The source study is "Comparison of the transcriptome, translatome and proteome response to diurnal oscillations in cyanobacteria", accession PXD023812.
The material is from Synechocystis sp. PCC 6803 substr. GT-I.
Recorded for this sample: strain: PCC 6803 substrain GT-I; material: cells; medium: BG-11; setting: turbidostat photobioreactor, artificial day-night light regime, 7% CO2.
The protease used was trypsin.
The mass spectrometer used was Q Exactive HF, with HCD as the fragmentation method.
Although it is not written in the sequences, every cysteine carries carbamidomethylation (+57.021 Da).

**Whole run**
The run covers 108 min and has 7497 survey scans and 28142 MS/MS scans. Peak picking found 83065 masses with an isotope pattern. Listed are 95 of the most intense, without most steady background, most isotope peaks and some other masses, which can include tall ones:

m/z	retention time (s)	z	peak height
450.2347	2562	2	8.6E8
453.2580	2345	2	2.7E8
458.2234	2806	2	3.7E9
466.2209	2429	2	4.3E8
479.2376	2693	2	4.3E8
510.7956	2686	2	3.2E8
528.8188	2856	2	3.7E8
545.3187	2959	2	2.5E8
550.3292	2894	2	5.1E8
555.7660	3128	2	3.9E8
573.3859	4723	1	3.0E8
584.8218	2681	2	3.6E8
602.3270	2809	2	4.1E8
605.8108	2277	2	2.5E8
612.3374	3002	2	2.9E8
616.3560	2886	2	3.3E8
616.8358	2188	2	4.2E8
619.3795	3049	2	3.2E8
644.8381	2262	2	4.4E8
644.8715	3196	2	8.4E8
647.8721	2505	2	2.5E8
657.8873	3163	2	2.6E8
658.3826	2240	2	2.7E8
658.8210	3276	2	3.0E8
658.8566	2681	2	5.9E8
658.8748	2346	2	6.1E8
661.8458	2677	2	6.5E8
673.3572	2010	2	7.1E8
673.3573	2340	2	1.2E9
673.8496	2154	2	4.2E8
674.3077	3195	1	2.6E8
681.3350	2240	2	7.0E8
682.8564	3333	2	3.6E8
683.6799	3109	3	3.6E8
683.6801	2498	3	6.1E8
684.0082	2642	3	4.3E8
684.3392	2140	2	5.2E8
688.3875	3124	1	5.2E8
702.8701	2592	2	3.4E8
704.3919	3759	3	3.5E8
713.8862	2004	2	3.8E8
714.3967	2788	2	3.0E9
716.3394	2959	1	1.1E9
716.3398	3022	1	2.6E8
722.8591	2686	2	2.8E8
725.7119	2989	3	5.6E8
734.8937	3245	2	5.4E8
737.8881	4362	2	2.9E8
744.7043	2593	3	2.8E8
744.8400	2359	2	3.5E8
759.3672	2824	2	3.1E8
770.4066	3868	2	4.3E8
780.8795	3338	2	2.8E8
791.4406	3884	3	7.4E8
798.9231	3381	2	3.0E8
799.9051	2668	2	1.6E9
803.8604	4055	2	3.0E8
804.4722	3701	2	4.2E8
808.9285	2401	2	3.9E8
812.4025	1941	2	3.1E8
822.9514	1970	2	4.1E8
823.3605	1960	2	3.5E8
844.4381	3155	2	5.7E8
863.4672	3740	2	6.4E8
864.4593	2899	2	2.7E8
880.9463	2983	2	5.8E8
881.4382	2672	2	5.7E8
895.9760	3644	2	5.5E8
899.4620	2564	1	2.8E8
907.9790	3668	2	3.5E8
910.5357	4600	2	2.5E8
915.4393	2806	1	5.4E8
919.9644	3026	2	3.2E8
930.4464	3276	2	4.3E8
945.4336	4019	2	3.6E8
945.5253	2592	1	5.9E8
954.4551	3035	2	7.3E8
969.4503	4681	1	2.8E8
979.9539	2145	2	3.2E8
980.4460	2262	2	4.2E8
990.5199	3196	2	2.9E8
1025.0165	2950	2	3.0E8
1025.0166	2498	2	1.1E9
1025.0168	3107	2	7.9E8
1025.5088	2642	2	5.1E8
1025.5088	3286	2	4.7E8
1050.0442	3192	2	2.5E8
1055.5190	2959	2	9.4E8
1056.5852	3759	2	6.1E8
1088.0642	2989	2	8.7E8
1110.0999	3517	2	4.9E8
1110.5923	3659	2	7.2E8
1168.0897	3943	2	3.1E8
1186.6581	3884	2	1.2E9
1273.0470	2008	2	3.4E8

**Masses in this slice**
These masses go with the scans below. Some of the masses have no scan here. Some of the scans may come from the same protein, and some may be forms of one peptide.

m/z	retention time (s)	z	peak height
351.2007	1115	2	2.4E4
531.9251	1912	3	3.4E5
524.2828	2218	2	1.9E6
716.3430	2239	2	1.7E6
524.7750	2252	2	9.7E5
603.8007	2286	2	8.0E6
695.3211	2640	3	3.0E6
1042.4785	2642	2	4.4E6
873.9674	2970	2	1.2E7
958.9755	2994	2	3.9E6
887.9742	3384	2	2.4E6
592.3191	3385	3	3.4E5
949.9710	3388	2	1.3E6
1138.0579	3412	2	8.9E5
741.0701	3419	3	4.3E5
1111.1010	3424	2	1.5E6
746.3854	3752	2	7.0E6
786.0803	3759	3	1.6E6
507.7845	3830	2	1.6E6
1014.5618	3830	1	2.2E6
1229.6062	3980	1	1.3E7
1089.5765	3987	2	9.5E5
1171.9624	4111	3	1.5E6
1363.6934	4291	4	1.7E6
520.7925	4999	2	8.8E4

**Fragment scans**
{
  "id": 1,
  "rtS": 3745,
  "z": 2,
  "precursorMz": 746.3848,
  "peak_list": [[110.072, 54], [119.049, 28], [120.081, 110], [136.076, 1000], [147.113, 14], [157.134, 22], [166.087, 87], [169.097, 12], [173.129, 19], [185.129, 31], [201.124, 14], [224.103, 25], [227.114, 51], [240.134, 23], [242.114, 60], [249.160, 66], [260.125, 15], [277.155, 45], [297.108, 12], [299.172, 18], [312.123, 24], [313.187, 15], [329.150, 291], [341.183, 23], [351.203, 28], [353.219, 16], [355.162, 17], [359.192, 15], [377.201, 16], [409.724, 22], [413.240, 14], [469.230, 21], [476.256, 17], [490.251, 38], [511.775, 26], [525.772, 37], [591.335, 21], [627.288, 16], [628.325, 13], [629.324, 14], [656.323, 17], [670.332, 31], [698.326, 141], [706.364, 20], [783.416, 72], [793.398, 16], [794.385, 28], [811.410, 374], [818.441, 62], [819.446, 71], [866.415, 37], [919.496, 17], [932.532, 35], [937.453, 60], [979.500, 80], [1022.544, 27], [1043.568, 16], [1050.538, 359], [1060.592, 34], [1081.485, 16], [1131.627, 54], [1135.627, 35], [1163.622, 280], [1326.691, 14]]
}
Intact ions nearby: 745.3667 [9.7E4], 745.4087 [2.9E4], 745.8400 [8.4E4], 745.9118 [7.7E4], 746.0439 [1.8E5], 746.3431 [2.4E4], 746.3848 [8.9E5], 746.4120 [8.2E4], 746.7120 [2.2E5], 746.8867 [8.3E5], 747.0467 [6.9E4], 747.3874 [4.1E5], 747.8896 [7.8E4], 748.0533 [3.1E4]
Fragment assignments: 166.087 -> y1; 329.150 -> y2; 185.129 -> b2; 299.172 -> b3; 698.326 -> b6; 811.410 -> b7; 979.500 -> b9; 490.251 -> b9++; 1050.538 -> b10; 525.772 -> b10++; 1163.622 -> b11; 1326.691 -> b12; 793.398 -> b7-H2O; 794.385 -> b7-NH3; 157.134 -> a2; 670.332 -> a6; 783.416 -> a7; 1022.544 -> a10; 1135.627 -> a11; 169.097 -> int PA; 240.134 -> int PAA; 249.160 -> int LY-CO; 277.155 -> int LY; 353.219 -> int LPAA; 110.072 -> imm. H; 120.081 -> imm. F; 136.076 -> imm. Y
Proposed sequence: IANFDHLPAALYF - confident
Likely interfering peptide: ASTVAQIIDTLTEK (2+, m/z 745.41): 147.113 -> y1; 260.125 -> b3; 359.192 -> b4; 377.201 -> y3; 591.335 -> y5; 706.364 -> y6; 819.446 -> y7; 932.532 -> y8; 1060.592 -> y9; 1131.627 -> y10

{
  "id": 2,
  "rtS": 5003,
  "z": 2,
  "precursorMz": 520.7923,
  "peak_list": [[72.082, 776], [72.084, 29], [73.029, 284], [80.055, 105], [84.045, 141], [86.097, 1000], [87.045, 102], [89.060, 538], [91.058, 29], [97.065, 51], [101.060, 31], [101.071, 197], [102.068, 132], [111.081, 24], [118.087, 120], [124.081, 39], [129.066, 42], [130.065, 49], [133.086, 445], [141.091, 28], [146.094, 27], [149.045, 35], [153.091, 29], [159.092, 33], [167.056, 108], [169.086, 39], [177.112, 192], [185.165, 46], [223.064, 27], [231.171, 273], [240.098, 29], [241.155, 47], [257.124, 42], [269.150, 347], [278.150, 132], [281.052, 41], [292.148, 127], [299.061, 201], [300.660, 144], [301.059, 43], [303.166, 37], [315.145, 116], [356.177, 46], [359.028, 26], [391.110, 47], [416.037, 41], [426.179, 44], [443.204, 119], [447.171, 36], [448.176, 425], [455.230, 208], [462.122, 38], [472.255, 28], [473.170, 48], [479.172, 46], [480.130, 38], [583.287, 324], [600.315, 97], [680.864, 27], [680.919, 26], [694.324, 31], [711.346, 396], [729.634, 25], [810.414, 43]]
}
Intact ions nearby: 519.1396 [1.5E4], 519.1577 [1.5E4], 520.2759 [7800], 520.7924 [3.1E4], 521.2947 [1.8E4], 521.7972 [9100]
Fragment assignments: 118.087 -> y1; 231.171 -> y2; 269.150 -> b2; 455.230 -> b3; 583.287 -> b4; 711.346 -> b5; 810.414 -> b6; 694.324 -> b5-NH3; 241.155 -> a2; 257.124 -> int QQ; 315.145 -> int WQ; 443.204 -> int WQQ; 72.082 -> imm. V; 84.045 -> imm. E-H2O; 86.097 -> imm. L/I; 101.071 -> imm. Q; 159.092 -> imm. W
Proposed sequence: [Delta:H(2)C(2)]-LEWQQVLV - fairly confident

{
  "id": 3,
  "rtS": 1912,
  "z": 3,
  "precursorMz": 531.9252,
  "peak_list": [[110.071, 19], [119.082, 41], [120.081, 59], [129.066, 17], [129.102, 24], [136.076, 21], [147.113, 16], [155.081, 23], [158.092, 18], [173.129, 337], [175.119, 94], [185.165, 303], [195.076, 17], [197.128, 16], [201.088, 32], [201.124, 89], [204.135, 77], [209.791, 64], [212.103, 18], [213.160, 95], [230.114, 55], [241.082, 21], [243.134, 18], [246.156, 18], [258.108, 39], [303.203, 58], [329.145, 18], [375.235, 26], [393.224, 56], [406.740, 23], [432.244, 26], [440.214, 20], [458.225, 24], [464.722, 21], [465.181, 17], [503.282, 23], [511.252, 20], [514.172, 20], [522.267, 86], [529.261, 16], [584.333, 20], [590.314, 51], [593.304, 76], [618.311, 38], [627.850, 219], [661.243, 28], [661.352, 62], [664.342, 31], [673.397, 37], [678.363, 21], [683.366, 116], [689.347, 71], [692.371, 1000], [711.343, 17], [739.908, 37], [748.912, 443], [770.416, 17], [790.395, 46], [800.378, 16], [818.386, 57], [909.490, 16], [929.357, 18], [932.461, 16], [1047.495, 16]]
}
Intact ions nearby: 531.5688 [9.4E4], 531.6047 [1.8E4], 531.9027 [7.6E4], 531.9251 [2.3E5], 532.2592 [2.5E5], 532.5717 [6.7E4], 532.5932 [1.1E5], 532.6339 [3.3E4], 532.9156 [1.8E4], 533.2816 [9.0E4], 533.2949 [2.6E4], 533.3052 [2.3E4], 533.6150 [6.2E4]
Fragment assignments: 147.113 -> y1; 204.135 -> y2; 303.203 -> y3; 432.244 -> y4; 503.282 -> y5; 618.311 -> y6; 689.347 -> y7; 818.386 -> y8; 1047.495 -> y10; 201.124 -> b2; 129.102 -> y1-H2O; 800.378 -> y8-H2O; 464.722 -> y9-H2O++; 458.225 -> b5-H2O; 529.261 -> b6-H2O; 173.129 -> a2
Proposed sequence: SLSSTATQEAS[Formyl]AEVGK - leaning; alternatively SLSSTAT[Formyl]QEASAEVGK - doubtful
The site of the modification is ambiguous.

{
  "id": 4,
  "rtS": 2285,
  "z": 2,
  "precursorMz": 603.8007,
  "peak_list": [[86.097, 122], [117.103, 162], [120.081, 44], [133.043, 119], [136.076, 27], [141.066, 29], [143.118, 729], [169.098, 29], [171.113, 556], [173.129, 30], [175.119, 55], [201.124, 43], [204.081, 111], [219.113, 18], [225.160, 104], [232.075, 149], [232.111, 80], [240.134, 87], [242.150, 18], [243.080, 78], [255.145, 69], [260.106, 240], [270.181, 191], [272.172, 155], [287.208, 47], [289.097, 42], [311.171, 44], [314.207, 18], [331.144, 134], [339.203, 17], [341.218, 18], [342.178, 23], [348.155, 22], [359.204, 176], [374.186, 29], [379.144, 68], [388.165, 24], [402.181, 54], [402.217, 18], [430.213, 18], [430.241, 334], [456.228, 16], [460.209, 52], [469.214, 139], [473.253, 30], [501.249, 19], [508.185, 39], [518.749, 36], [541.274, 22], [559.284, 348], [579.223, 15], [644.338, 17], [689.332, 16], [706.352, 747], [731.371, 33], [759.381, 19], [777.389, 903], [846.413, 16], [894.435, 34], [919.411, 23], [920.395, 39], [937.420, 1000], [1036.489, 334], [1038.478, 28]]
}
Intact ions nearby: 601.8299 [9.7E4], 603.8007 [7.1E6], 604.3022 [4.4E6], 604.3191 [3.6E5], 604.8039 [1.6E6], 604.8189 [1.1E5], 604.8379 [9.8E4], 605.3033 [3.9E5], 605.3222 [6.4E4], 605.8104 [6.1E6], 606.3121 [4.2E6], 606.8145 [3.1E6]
Fragment assignments: 175.119 -> y1; 272.172 -> y2; 359.204 -> y3; 430.241 -> y4; 559.284 -> y5; 706.352 -> y6; 777.389 -> y7; 937.420 -> y8; 469.214 -> y8++; 1036.489 -> y9; 518.749 -> y9++; 171.113 -> b2; 270.181 -> b3; 430.213 -> b4; 501.249 -> b5; 255.145 -> y2-NH3; 342.178 -> y3-NH3; 541.274 -> y5-H2O; 689.332 -> y6-NH3; 759.381 -> y7-H2O; 919.411 -> y8-H2O; 920.395 -> y8-NH3; 460.209 -> y8-H2O++; 143.118 -> a2; 402.217 -> a4; 473.253 -> a5; 204.081 -> int CA-CO; 219.113 -> int AF; 232.075 -> int CA; 232.111 -> int VC-CO; 260.106 -> int VC; 331.144 -> int VCA; 348.155 -> int AFE; 379.144 -> int CAF; 508.185 -> int CAFE; 86.097 -> imm. L/I; 120.081 -> imm. F; 133.043 -> imm. C(cam)
Proposed sequence: GIVCAFEASPR - confident

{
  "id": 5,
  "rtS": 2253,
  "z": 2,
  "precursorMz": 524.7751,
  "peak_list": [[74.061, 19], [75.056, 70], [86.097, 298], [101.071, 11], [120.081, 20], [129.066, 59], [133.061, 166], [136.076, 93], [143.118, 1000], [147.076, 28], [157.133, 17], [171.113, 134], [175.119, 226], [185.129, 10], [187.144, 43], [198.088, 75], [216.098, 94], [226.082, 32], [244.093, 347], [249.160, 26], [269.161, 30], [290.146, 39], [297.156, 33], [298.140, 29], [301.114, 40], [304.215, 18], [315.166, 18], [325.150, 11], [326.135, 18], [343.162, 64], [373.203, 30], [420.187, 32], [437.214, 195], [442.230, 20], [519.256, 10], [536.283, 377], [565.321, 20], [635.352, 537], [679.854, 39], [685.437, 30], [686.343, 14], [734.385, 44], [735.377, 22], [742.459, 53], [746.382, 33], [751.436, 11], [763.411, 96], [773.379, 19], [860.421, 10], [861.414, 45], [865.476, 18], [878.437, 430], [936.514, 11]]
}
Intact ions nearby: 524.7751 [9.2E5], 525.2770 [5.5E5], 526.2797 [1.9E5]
Fragment assignments: 175.119 -> y1; 290.146 -> y2; 437.214 -> y3; 536.283 -> y4; 635.352 -> y5; 763.411 -> y6; 878.437 -> y7; 171.113 -> b2; 420.187 -> y3-NH3; 519.256 -> y4-NH3; 746.382 -> y6-NH3; 373.203 -> y6-H2O++; 860.421 -> y7-H2O; 861.414 -> y7-NH3; 143.118 -> a2; 216.098 -> int N[Deamidated]Q-CO; 244.093 -> int N[Deamidated]Q; 343.162 -> int N[Deamidated]QV; 442.230 -> int N[Deamidated]QVV; 86.097 -> imm. L/I; 101.071 -> imm. Q; 120.081 -> imm. F
Proposed sequence: GIN[Deamidated]QVVFDR - confident

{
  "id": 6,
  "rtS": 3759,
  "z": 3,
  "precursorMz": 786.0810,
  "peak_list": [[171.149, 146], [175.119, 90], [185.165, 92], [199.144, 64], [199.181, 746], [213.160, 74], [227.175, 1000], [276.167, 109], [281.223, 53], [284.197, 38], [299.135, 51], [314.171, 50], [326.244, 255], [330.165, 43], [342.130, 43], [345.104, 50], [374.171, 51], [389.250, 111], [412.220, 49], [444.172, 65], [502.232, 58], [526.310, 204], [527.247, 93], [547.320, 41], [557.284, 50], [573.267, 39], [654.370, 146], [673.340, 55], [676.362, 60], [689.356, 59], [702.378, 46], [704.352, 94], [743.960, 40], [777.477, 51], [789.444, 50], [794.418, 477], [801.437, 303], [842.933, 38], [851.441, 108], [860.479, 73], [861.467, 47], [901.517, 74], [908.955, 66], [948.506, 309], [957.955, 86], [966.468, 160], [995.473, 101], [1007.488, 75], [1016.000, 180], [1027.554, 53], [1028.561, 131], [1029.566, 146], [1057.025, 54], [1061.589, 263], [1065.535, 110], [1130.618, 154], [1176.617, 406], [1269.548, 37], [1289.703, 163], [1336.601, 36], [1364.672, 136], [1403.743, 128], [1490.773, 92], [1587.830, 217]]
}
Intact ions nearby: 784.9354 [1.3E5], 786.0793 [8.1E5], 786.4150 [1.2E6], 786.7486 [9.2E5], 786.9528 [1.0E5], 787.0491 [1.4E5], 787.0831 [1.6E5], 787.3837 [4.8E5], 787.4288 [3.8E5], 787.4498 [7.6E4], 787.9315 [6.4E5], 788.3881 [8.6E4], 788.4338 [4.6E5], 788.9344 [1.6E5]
Fragment assignments: 175.119 -> y1; 276.167 -> y2; 389.250 -> y3; 526.310 -> y4; 654.370 -> y5; 801.437 -> y6; 948.506 -> y7; 1061.589 -> y8; 1176.617 -> y9; 1289.703 -> y10; 1403.743 -> y11; 702.378 -> y11++; 1490.773 -> y12; 1587.830 -> y13; 794.418 -> y13++; 851.441 -> y14++; 908.955 -> y15++; 966.468 -> y16++; 1016.000 -> y17++; 1065.535 -> y18++; 227.175 -> b2; 326.244 -> b3; 842.933 -> y14-NH3++; 957.955 -> y16-NH3++; 1007.488 -> y17-NH3++; 1057.025 -> y18-NH3++; 199.181 -> a2; 171.149 -> int VV-CO; 185.165 -> int LV-CO; 199.144 -> int VV; 213.160 -> int LV; 299.135 -> int NPS; 314.171 -> int VVD; 345.104 -> int DDN; 412.220 -> int PSNL; 444.172 -> int VDDN; 527.247 -> int PSNLD
Proposed sequence: ILVVDDNPSNLDLFFQHLTR - confident

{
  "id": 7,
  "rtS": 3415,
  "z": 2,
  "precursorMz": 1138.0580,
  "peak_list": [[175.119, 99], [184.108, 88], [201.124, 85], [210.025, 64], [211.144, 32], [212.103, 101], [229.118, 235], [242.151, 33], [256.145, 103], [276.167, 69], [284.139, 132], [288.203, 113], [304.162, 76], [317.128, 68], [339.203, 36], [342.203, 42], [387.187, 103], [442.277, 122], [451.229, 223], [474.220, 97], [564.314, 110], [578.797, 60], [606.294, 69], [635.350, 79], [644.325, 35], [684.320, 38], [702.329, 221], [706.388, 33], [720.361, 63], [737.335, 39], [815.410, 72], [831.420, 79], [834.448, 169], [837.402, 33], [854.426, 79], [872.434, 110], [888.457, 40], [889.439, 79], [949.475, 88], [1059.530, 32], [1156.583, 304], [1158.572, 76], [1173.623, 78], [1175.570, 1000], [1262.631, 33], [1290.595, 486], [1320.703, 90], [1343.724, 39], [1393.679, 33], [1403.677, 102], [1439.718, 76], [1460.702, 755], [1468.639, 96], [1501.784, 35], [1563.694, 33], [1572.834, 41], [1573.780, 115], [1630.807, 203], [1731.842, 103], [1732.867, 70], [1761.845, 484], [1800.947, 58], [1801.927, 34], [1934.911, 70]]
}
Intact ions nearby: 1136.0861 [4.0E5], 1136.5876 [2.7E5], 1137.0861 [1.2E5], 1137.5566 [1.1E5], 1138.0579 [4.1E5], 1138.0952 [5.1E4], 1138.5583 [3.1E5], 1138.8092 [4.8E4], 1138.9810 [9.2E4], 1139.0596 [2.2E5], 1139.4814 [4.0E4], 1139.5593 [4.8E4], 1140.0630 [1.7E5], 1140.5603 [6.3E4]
Fragment assignments: 175.119 -> y1; 304.162 -> y2; 451.229 -> y3; 564.314 -> y4; 635.350 -> y5; 706.388 -> y6; 834.448 -> y7; 949.475 -> y8; 1175.570 -> y10; 1290.595 -> y11; 1403.677 -> y12; 1460.702 -> y13; 1573.780 -> y14; 1630.807 -> y15; 1731.842 -> y16; 229.118 -> b2; 342.203 -> b3; 702.329 -> b7; 815.410 -> b8; 872.434 -> b9; 684.320 -> b7-H2O; 854.426 -> b9-H2O; 201.124 -> a2; 387.187 -> int DTGI
Proposed sequence: VEISDTGIGIDPEDQAAIFER - confident

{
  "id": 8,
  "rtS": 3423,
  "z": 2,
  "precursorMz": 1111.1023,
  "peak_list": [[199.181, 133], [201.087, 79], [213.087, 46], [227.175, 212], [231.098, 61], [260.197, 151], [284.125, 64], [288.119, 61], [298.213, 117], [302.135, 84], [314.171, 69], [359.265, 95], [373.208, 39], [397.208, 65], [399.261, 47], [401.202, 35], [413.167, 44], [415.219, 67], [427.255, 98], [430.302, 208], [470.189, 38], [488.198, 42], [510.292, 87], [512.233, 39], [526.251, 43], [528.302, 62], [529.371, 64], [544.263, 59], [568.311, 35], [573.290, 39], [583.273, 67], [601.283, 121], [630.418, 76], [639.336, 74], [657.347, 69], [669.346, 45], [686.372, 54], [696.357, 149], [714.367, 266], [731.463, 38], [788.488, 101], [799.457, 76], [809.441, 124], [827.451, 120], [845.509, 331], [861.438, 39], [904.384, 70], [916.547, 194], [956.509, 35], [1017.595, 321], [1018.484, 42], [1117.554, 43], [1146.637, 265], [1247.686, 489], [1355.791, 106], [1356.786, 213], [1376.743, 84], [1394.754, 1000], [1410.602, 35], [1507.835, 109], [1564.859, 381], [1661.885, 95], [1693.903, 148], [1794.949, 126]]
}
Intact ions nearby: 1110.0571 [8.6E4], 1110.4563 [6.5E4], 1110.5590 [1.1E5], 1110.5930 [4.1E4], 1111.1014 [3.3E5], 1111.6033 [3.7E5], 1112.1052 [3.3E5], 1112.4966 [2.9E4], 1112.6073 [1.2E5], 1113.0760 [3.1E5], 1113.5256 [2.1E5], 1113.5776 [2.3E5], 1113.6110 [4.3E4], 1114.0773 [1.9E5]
Fragment assignments: 260.197 -> y2; 359.265 -> y3; 430.302 -> y4; 529.371 -> y5; 630.418 -> y6; 731.463 -> y7; 788.488 -> y8; 845.509 -> y9; 916.547 -> y10; 1017.595 -> y11; 1146.637 -> y12; 1247.686 -> y13; 1394.754 -> y14; 1507.835 -> y15; 1564.859 -> y16; 1693.903 -> y17; 1794.949 -> y18; 227.175 -> b2; 298.213 -> b3; 427.255 -> b4; 528.302 -> b5; 657.347 -> b6; 714.367 -> b7; 827.451 -> b8; 1376.743 -> y14-H2O; 510.292 -> b5-H2O; 639.336 -> b6-H2O; 696.357 -> b7-H2O; 809.441 -> b8-H2O; 956.509 -> b9-H2O; 199.181 -> a2; 399.261 -> a4; 686.372 -> a7; 799.457 -> a8; 201.087 -> int AE; 213.087 -> int ET-H2O; 231.098 -> int ET; 284.125 -> int AET-H2O; 288.119 -> int TEG; 302.135 -> int AET; 314.171 -> int LAE; 373.208 -> int TTVA; 401.202 -> int TEGI; 415.219 -> int LAET
Proposed sequence: LLAETEGIFTETAGGTTVAVLK - confident

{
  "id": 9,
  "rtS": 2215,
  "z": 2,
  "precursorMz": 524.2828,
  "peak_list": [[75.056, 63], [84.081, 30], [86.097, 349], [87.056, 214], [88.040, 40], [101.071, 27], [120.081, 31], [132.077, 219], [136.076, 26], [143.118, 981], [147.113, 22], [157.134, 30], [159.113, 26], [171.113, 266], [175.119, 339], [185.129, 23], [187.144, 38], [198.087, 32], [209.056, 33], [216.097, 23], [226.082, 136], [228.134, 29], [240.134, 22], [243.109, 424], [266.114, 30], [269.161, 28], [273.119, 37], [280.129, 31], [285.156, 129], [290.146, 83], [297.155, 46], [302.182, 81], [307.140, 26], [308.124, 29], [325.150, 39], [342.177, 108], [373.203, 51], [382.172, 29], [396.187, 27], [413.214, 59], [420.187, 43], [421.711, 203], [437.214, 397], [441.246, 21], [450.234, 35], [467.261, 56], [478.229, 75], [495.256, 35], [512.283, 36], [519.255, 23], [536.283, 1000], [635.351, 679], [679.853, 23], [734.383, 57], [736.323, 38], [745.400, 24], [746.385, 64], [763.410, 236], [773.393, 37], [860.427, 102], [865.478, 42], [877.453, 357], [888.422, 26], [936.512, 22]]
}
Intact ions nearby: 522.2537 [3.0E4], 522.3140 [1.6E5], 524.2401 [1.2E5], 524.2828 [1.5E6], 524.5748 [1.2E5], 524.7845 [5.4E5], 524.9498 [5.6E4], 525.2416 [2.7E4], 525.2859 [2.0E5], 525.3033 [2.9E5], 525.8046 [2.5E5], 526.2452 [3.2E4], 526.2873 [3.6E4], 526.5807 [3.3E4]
Against scan 5, the neutral mass is about 0.98 Da lighter. Recurring here: scan 5's b2, y1, y2, y3, y4, y5 and y6. Shifted by that mass: scan 5's y7 to 877.453.
Fragment assignments: 175.119 -> y1; 290.146 -> y2; 437.214 -> y3; 536.283 -> y4; 635.351 -> y5; 763.410 -> y6; 877.453 -> y7; 171.113 -> b2; 285.156 -> b3; 413.214 -> b4; 512.283 -> b5; 273.119 -> y2-NH3; 420.187 -> y3-NH3; 519.255 -> y4-NH3; 745.400 -> y6-H2O; 746.385 -> y6-NH3; 373.203 -> y6-H2O++; 860.427 -> y7-NH3; 396.187 -> b4-NH3; 495.256 -> b5-NH3; 143.118 -> a2; 228.134 -> int IN; 243.109 -> int NQ; 342.177 -> int NQV; 441.246 -> int NQVV; 86.097 -> imm. L/I; 87.056 -> imm. N; 88.040 -> imm. D; 101.071 -> imm. Q; 120.081 -> imm. F
Proposed sequence: GINQVVFDR - confident

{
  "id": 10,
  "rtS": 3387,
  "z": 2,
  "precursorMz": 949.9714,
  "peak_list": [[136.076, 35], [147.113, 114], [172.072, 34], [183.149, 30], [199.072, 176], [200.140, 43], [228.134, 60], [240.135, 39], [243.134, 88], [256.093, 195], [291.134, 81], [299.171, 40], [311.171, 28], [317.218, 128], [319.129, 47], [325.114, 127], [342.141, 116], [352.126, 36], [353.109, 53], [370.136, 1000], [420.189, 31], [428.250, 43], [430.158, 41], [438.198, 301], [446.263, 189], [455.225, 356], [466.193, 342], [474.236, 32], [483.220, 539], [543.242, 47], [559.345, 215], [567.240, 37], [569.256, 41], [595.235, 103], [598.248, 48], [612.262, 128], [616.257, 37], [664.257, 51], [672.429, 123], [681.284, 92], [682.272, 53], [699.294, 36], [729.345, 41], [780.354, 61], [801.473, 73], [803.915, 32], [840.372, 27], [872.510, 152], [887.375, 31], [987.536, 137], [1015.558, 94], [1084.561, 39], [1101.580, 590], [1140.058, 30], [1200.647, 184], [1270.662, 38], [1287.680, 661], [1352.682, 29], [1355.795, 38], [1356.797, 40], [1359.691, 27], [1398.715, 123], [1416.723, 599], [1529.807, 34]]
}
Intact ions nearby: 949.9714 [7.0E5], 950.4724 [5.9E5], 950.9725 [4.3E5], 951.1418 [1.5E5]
Fragment assignments: 147.113 -> y1; 317.218 -> y3; 446.263 -> y4; 559.345 -> y5; 672.429 -> y6; 801.473 -> y7; 872.510 -> y8; 987.536 -> y9; 1101.580 -> y10; 1200.647 -> y11; 1287.680 -> y12; 1416.723 -> y13; 1529.807 -> y14; 199.072 -> b2; 256.093 -> b3; 370.136 -> b4; 483.220 -> b5; 612.262 -> b6; 699.294 -> b7; 428.250 -> y4-H2O; 1084.561 -> y10-NH3; 1270.662 -> y12-NH3; 1398.715 -> y13-H2O; 352.126 -> b4-H2O; 353.109 -> b4-NH3; 466.193 -> b5-NH3; 595.235 -> b6-NH3; 681.284 -> b7-H2O; 682.272 -> b7-NH3; 780.354 -> b8-H2O; 342.141 -> a4; 455.225 -> a5; 172.072 -> int GN; 200.140 -> int NI-CO; 228.134 -> int NI; 243.134 -> int IE; 430.158 -> int NDAE
Proposed sequence: TN[Ammonia-loss]GNIESVNDAEIIEGIK - leaning

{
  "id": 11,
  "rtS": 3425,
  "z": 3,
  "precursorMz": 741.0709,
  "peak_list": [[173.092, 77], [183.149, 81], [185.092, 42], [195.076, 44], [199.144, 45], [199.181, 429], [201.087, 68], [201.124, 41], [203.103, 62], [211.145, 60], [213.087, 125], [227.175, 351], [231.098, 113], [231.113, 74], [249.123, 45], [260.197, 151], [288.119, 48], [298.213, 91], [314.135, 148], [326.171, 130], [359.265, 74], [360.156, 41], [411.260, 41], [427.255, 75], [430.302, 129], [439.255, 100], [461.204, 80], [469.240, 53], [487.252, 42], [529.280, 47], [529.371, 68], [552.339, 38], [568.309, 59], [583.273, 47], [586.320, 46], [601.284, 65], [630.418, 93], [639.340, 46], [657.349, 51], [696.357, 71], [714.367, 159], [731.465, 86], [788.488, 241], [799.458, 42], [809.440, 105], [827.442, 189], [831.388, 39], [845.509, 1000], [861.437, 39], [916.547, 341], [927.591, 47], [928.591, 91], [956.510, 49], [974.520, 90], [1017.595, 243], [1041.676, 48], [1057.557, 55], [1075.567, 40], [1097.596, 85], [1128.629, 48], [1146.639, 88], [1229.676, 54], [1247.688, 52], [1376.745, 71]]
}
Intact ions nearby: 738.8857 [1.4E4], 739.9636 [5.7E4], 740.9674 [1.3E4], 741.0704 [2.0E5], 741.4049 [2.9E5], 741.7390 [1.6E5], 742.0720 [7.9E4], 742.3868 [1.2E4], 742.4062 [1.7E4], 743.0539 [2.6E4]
Same neutral mass as scan 8, in a different charge state and at about the same time. Shared peaks include scan 8's y6, y7, y8, y9, y10, y11, y12 and y13.
Fragment assignments: 260.197 -> y2; 359.265 -> y3; 430.302 -> y4; 529.371 -> y5; 630.418 -> y6; 731.465 -> y7; 788.488 -> y8; 845.509 -> y9; 916.547 -> y10; 1017.595 -> y11; 1146.639 -> y12; 1247.688 -> y13; 227.175 -> b2; 298.213 -> b3; 427.255 -> b4; 657.349 -> b6; 714.367 -> b7; 974.520 -> b9; 1075.567 -> b10; 1128.629 -> y12-H2O; 1229.676 -> y13-H2O; 1376.745 -> y14-H2O; 639.340 -> b6-H2O; 696.357 -> b7-H2O; 809.440 -> b8-H2O; 956.510 -> b9-H2O; 1057.557 -> b10-H2O; 199.181 -> a2; 173.092 -> int TA; 185.092 -> int TT-H2O; 201.087 -> int AE; 201.124 -> int TV; 203.103 -> int TT; 213.087 -> int ET-H2O; 231.098 -> int ET; 231.113 -> int FT-H2O; 249.123 -> int FT; 288.119 -> int TEG
Proposed sequence: LLAETEGIFTETAGGTTVAVLK - confident

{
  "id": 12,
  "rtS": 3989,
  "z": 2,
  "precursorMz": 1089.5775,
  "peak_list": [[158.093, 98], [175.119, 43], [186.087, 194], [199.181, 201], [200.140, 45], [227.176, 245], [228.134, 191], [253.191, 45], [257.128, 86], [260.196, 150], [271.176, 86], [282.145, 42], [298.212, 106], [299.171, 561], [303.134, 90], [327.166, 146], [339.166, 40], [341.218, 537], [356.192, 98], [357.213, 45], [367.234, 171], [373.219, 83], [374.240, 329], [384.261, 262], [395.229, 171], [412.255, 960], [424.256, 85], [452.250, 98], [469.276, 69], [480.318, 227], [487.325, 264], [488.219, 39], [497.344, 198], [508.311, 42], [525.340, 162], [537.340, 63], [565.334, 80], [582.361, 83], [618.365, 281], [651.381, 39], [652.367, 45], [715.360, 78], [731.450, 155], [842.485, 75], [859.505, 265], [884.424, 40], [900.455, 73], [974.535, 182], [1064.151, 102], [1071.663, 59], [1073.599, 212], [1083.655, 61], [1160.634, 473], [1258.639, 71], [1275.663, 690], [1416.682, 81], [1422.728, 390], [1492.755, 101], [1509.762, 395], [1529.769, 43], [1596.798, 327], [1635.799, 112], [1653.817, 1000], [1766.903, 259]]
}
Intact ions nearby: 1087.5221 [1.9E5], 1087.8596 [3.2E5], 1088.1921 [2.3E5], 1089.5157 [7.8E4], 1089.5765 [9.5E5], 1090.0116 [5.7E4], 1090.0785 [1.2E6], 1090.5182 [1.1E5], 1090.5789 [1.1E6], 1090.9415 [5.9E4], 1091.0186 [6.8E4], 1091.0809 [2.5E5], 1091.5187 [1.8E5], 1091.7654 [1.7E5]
Fragment assignments: 260.196 -> y2; 374.240 -> y3; 487.325 -> y4; 618.365 -> y5; 731.450 -> y6; 859.505 -> y7; 974.535 -> y8; 1073.599 -> y9; 1160.634 -> y10; 1275.663 -> y11; 1422.728 -> y12; 1509.762 -> y13; 1596.798 -> y14; 1653.817 -> y15; 1766.903 -> y16; 227.176 -> b2; 341.218 -> b3; 412.255 -> b4; 525.340 -> b5; 582.361 -> b6; 357.213 -> y3-NH3; 842.485 -> y7-NH3; 1258.639 -> y11-NH3; 1635.799 -> y15-H2O; 395.229 -> b4-NH3; 508.311 -> b5-NH3; 565.334 -> b6-NH3; 651.381 -> b7-H2O; 652.367 -> b7-NH3; 199.181 -> a2; 384.261 -> a4; 497.344 -> a5; 158.093 -> int NA-CO; 186.087 -> int NA; 200.140 -> int LN-CO; 228.134 -> int LN; 299.171 -> int LNA; 356.192 -> int NALG; 488.219 -> int DQLM
Proposed sequence: LLNALGSSFN[Deamidated]SVDQLMLNIK - confident

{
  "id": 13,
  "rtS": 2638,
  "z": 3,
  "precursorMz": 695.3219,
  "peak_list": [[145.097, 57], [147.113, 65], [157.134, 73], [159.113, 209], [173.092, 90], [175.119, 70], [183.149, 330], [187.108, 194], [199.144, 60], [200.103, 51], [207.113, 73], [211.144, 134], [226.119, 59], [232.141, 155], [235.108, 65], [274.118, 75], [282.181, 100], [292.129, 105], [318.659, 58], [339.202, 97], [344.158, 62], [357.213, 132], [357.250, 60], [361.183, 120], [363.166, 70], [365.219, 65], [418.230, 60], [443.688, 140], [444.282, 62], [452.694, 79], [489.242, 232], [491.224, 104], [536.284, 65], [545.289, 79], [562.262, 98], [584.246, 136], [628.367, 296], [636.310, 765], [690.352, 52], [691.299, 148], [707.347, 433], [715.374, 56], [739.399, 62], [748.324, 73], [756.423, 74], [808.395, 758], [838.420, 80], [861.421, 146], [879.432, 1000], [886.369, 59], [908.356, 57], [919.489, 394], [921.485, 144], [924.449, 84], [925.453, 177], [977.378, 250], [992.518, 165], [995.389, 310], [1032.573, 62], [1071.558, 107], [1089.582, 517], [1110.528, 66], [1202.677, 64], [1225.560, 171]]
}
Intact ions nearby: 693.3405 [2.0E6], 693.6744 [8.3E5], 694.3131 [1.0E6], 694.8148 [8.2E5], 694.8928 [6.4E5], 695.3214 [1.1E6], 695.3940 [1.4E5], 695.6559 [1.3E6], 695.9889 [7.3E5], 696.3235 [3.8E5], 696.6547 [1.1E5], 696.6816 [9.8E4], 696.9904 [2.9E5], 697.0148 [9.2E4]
Fragment assignments: 175.119 -> y1; 232.141 -> y2; 361.183 -> y3; 489.242 -> y4; 636.310 -> y5; 318.659 -> y5++; 707.347 -> y6; 808.395 -> y7; 879.432 -> y8; 992.518 -> y9; 545.289 -> y10++; 235.108 -> b2; 292.129 -> b3; 363.166 -> b4; 491.224 -> b5; 562.262 -> b6; 691.299 -> b7; 748.324 -> b8; 908.356 -> b9; 995.389 -> b10; 344.158 -> y3-NH3; 861.421 -> y8-H2O; 1071.558 -> y10-H2O; 536.284 -> y10-H2O++; 274.118 -> b3-H2O; 977.378 -> b10-H2O; 207.113 -> a2; 145.097 -> int AT-CO; 173.092 -> int AT; 183.149 -> int PI-CO; 200.103 -> int AQ; 211.144 -> int PI; 282.181 -> int PIA
Proposed sequence: FSGAQAEGCSPIATAFQEGR - confident
Likely interfering peptide: SVIGIYQPIAAEK (2+, m/z 694.89): 147.113 -> y1; 187.108 -> b2; 357.213 -> b4; 418.230 -> y4; 628.367 -> y6; 756.423 -> y7; 919.489 -> y8; 1032.573 -> y9; 1202.677 -> y11

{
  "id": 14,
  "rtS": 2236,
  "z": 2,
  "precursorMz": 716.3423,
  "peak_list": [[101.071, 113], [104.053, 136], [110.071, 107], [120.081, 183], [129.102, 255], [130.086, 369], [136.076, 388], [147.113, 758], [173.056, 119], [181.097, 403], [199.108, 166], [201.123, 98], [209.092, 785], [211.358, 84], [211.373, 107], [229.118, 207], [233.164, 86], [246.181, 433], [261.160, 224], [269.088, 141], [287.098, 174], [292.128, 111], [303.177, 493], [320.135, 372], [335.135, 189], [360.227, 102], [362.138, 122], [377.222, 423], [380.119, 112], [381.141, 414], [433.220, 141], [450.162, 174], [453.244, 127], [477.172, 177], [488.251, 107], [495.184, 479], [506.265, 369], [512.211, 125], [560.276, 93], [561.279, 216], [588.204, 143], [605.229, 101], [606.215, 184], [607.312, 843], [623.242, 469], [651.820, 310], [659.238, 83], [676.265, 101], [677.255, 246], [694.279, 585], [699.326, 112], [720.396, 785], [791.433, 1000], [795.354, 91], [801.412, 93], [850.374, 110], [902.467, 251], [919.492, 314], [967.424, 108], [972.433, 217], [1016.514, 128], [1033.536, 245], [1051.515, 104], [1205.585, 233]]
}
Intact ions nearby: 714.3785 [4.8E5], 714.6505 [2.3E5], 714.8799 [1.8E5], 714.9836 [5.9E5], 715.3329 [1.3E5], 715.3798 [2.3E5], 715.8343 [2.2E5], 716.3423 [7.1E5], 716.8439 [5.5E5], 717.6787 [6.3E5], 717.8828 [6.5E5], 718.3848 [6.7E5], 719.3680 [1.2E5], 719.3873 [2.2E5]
Fragment assignments: 147.113 -> y1; 246.181 -> y2; 377.222 -> y3; 506.265 -> y4; 607.312 -> y5; 720.396 -> y6; 791.433 -> y7; 919.492 -> y8; 1033.536 -> y9; 1205.585 -> y11; 651.820 -> y12++; 129.102 -> y1-H2O; 130.086 -> y1-NH3; 488.251 -> y4-H2O; 902.467 -> y8-NH3; 1016.514 -> y9-NH3; 209.092 -> b2-H2O; 381.141 -> b4-H2O; 495.184 -> b5-H2O; 623.242 -> b6-H2O; 694.279 -> b7-H2O; 199.108 -> a2; 173.056 -> int GD; 287.098 -> int GDN; 362.138 -> int TEM; 512.211 -> int PGDNQ; 101.071 -> imm. Q; 104.053 -> imm. M
Proposed sequence: EPGDNQALTEMVK - confident

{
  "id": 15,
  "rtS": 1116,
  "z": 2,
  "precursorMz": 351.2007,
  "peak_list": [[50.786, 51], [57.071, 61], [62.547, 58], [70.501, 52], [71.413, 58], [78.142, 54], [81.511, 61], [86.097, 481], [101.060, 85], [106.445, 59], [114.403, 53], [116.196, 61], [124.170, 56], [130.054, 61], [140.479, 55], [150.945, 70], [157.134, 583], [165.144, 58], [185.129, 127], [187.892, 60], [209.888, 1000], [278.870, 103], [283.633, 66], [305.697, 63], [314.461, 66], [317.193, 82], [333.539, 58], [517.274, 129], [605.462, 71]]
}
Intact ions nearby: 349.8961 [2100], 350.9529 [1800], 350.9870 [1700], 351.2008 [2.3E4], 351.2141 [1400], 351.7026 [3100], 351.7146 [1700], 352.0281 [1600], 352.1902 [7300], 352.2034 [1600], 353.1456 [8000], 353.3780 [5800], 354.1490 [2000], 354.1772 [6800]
Fragment assignments: no assignments
Proposed sequence: no peptide assigned

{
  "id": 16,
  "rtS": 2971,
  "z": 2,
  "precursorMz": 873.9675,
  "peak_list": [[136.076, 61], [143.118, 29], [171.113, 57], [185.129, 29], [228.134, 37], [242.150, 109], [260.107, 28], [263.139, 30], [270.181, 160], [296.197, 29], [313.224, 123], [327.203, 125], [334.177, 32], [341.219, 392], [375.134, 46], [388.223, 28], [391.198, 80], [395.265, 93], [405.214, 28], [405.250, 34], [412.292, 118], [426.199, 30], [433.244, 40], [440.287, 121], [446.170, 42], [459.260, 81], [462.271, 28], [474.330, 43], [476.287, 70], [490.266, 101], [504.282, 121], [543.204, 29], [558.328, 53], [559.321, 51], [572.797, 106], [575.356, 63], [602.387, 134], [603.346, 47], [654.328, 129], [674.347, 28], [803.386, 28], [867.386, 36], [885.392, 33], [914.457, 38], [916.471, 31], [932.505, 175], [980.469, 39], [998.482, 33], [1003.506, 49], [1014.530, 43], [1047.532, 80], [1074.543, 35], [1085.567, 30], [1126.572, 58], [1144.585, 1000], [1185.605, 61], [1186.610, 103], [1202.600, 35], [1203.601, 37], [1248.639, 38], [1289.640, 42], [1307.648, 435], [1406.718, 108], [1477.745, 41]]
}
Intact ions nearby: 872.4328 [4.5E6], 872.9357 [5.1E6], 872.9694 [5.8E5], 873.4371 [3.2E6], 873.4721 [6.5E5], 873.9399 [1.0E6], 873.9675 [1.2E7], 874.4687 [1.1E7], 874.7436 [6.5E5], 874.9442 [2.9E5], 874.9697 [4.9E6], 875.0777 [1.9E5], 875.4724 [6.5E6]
Fragment assignments: 474.330 -> y4; 602.387 -> y6; 932.505 -> y10; 1047.532 -> y11; 1144.585 -> y12; 572.797 -> y12++; 1307.648 -> y13; 654.328 -> y13++; 1406.718 -> y14; 1477.745 -> y15; 270.181 -> b3; 341.219 -> b4; 440.287 -> b5; 603.346 -> b6; 1126.572 -> y12-H2O; 1289.640 -> y13-H2O; 313.224 -> a4; 412.292 -> a5; 575.356 -> a6; 143.118 -> int GI-CO; 171.113 -> int GI; 185.129 -> int IA; 242.150 -> int GIA; 263.139 -> int VY; 334.177 -> int AVY; 543.204 -> int PDGGTD; 136.076 -> imm. Y
Proposed sequence: VGIAVYPDGGTDGATLLK - fairly confident

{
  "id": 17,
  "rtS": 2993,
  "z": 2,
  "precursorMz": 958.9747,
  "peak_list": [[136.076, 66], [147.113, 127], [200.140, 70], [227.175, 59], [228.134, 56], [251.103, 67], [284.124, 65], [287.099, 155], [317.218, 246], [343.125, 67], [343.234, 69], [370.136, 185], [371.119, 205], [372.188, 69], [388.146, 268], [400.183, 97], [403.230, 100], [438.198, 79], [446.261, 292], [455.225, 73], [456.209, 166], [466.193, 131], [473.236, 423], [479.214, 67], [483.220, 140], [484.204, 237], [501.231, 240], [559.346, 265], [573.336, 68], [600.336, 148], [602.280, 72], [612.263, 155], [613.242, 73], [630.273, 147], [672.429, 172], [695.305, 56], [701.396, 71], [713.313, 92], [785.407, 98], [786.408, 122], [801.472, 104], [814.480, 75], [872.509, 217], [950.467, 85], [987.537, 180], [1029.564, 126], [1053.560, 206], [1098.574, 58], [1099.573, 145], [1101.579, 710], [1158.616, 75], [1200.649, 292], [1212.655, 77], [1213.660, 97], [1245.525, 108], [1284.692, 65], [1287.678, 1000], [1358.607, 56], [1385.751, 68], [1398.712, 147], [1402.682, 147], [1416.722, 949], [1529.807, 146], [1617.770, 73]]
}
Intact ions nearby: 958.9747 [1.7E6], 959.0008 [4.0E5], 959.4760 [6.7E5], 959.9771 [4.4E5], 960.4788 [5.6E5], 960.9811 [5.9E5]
Fragment assignments: 147.113 -> y1; 317.218 -> y3; 446.261 -> y4; 559.346 -> y5; 672.429 -> y6; 801.472 -> y7; 872.509 -> y8; 987.537 -> y9; 1101.579 -> y10; 1200.649 -> y11; 1287.678 -> y12; 1416.722 -> y13; 1529.807 -> y14; 388.146 -> b4; 501.231 -> b5; 630.273 -> b6; 1245.525 -> b12; 1358.607 -> b13; 1398.712 -> y13-H2O; 370.136 -> b4-H2O; 371.119 -> b4-NH3; 483.220 -> b5-H2O; 484.204 -> b5-NH3; 612.263 -> b6-H2O; 613.242 -> b6-NH3; 473.236 -> a5; 602.280 -> a6; 950.467 -> p-NH3++; 200.140 -> int NI-CO; 227.175 -> int II; 228.134 -> int NI; 287.099 -> int N[Deamidated]GN; 400.183 -> int N[Deamidated]GNI
Proposed sequence: TN[Deamidated]GNIESVNDAEIIEGIK - confident

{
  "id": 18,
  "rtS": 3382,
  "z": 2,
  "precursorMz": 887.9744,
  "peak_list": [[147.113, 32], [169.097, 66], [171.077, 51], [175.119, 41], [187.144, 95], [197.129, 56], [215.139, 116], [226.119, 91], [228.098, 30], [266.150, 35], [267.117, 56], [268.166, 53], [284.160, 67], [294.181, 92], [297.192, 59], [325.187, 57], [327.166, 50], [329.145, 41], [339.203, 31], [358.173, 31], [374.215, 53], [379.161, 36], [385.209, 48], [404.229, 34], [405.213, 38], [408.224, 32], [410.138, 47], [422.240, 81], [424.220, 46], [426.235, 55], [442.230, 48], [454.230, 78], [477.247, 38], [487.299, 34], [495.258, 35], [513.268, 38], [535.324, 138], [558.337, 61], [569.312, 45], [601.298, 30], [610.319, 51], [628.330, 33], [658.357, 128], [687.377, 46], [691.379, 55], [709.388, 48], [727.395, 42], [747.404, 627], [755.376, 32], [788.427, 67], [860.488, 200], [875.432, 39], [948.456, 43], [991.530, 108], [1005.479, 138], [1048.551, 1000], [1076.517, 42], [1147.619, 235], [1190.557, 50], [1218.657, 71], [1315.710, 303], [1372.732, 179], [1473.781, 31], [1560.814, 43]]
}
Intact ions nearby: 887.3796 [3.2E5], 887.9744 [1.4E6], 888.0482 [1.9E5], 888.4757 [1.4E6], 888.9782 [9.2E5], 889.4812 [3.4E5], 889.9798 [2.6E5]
Fragment assignments: 147.113 -> y1; 294.181 -> y2; 422.240 -> y3; 535.324 -> y4; 747.404 -> y6; 860.488 -> y7; 991.530 -> y8; 1048.551 -> y9; 1147.619 -> y10; 1218.657 -> y11; 1315.710 -> y12; 658.357 -> y12++; 1372.732 -> y13; 1473.781 -> y14; 1560.814 -> y15; 215.139 -> b2; 628.330 -> b7; 727.395 -> b8; 404.229 -> y3-H2O; 405.213 -> y3-NH3; 197.129 -> b2-H2O; 284.160 -> b3-H2O; 385.209 -> b4-H2O; 442.230 -> b5-H2O; 610.319 -> b7-H2O; 709.388 -> b8-H2O; 187.144 -> a2; 169.097 -> int PA; 226.119 -> int GPA; 268.166 -> int PAV; 325.187 -> int GPAV; 327.166 -> int TGPA; 454.230 -> int PDLQ; 569.312 -> int PAVGML; 601.298 -> int PDLQF
Proposed sequence: LTSTGPAVGMLPDLQFK - confident

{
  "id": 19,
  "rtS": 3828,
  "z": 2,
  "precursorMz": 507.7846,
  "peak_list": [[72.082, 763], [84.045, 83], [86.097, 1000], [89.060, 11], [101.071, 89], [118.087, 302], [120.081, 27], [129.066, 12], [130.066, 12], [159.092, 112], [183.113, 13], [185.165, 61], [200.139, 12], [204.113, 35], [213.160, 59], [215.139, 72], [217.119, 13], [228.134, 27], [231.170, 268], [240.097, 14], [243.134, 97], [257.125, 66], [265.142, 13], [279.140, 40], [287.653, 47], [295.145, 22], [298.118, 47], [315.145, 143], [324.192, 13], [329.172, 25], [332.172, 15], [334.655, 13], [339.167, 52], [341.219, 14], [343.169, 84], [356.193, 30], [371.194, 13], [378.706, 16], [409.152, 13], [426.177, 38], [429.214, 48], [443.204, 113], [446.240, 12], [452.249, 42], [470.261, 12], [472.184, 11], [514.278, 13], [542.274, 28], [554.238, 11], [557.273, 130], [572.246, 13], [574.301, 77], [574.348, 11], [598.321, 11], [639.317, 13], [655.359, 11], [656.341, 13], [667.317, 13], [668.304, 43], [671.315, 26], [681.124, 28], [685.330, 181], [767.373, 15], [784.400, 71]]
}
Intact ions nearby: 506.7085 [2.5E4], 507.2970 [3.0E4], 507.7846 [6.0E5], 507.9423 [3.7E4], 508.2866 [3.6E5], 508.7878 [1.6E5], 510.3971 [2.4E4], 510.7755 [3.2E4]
Compared with scan 2, the neutral mass is about 26.02 Da lighter. Shared peaks include scan 2's y1 and y2. Moved by the same mass: that scan's b2 to 243.134, b3 to 429.214, b4 to 557.273, b5 to 685.330, b6 to 784.400.
Fragment assignments: 118.087 -> y1; 231.170 -> y2; 243.134 -> b2; 429.214 -> b3; 557.273 -> b4; 685.330 -> b5; 784.400 -> b6; 213.160 -> y2-H2O; 667.317 -> b5-H2O; 668.304 -> b5-NH3; 767.373 -> b6-NH3; 215.139 -> a2; 200.139 -> int QV-CO; 228.134 -> int QV; 257.125 -> int QQ; 315.145 -> int WQ; 341.219 -> int QVL; 356.193 -> int QQV; 443.204 -> int WQQ; 542.274 -> int WQQV; 572.246 -> int EWQQ; 72.082 -> imm. V; 84.045 -> imm. E-H2O; 86.097 -> imm. L/I; 101.071 -> imm. Q; 159.092 -> imm. W
Proposed sequence: LEWQQVLV - confident

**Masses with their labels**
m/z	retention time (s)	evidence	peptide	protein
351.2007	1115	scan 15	unlabelled	-
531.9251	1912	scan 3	SLSSTATQEAS[Formyl]AEVGK (uncertain)	rplR, if the peptide is right
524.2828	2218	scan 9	GINQVVFDR	rplR
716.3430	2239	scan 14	EPGDNQALTEMVK	Slr1103 protein (P72747)
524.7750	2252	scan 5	GIN[Deamidated]QVVFDR	rplR
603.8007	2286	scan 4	GIVCAFEASPR	Sll1530 protein (P74357)
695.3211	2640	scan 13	FSGAQAEGCSPIATAFQEGR	thrC
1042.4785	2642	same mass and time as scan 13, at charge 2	FSGAQAEGCSPIATAFQEGR	thrC
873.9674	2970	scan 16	VGIAVYPDGGTDGATLLK	Slr1103 protein (P72747)
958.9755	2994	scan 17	TN[Deamidated]GNIESVNDAEIIEGIK	thrC
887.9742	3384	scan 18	LTSTGPAVGMLPDLQFK	histidine kinase (P74139)
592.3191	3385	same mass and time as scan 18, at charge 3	LTSTGPAVGMLPDLQFK	histidine kinase (P74139)
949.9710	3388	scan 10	TN[Ammonia-loss]GNIESVNDAEIIEGIK (uncertain)	thrC, if the peptide is right
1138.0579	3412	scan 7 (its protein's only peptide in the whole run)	VEISDTGIGIDPEDQAAIFER	dspA (rests on one peptide)
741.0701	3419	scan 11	LLAETEGIFTETAGGTTVAVLK	thrC
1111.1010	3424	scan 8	LLAETEGIFTETAGGTTVAVLK	thrC
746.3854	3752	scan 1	IANFDHLPAALYF	Sll1530 protein (P74357)
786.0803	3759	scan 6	ILVVDDNPSNLDLFFQHLTR	histidine kinase (P74139)
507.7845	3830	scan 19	LEWQQVLV	thrC
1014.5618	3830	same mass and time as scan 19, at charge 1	LEWQQVLV	thrC
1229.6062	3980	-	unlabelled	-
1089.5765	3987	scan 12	LLNALGSSFN[Deamidated]SVDQLMLNIK	histidine kinase (P74139)
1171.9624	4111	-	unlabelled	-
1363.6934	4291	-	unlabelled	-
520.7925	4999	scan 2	[Delta:H(2)C(2)]-LEWQQVLV	thrC

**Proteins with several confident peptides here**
- Scans 1 and 4: 2 peptides of Sll1530 protein (sll1530, P74357). These scans cover residues 88-98 and 374-386 of its 386 residues.
- Scans 2, 8, 11, 13, 17 and 19: 4 peptides of Threonine synthase (thrC, P73711). These scans cover residues 276-295, 328-367 and 426-433 of its 433 residues. Scan 10 may belong here too.
- Scans 6, 12 and 18: 3 peptides of histidine kinase (slr1983, P74139). These scans cover residues 192-211, 507-523 and 558-577 of its 603 residues.
- Scans 14 and 16: 2 peptides of Slr1103 protein (slr1103, P72747). These scans cover residues 362-374 and 397-414 of its 706 residues.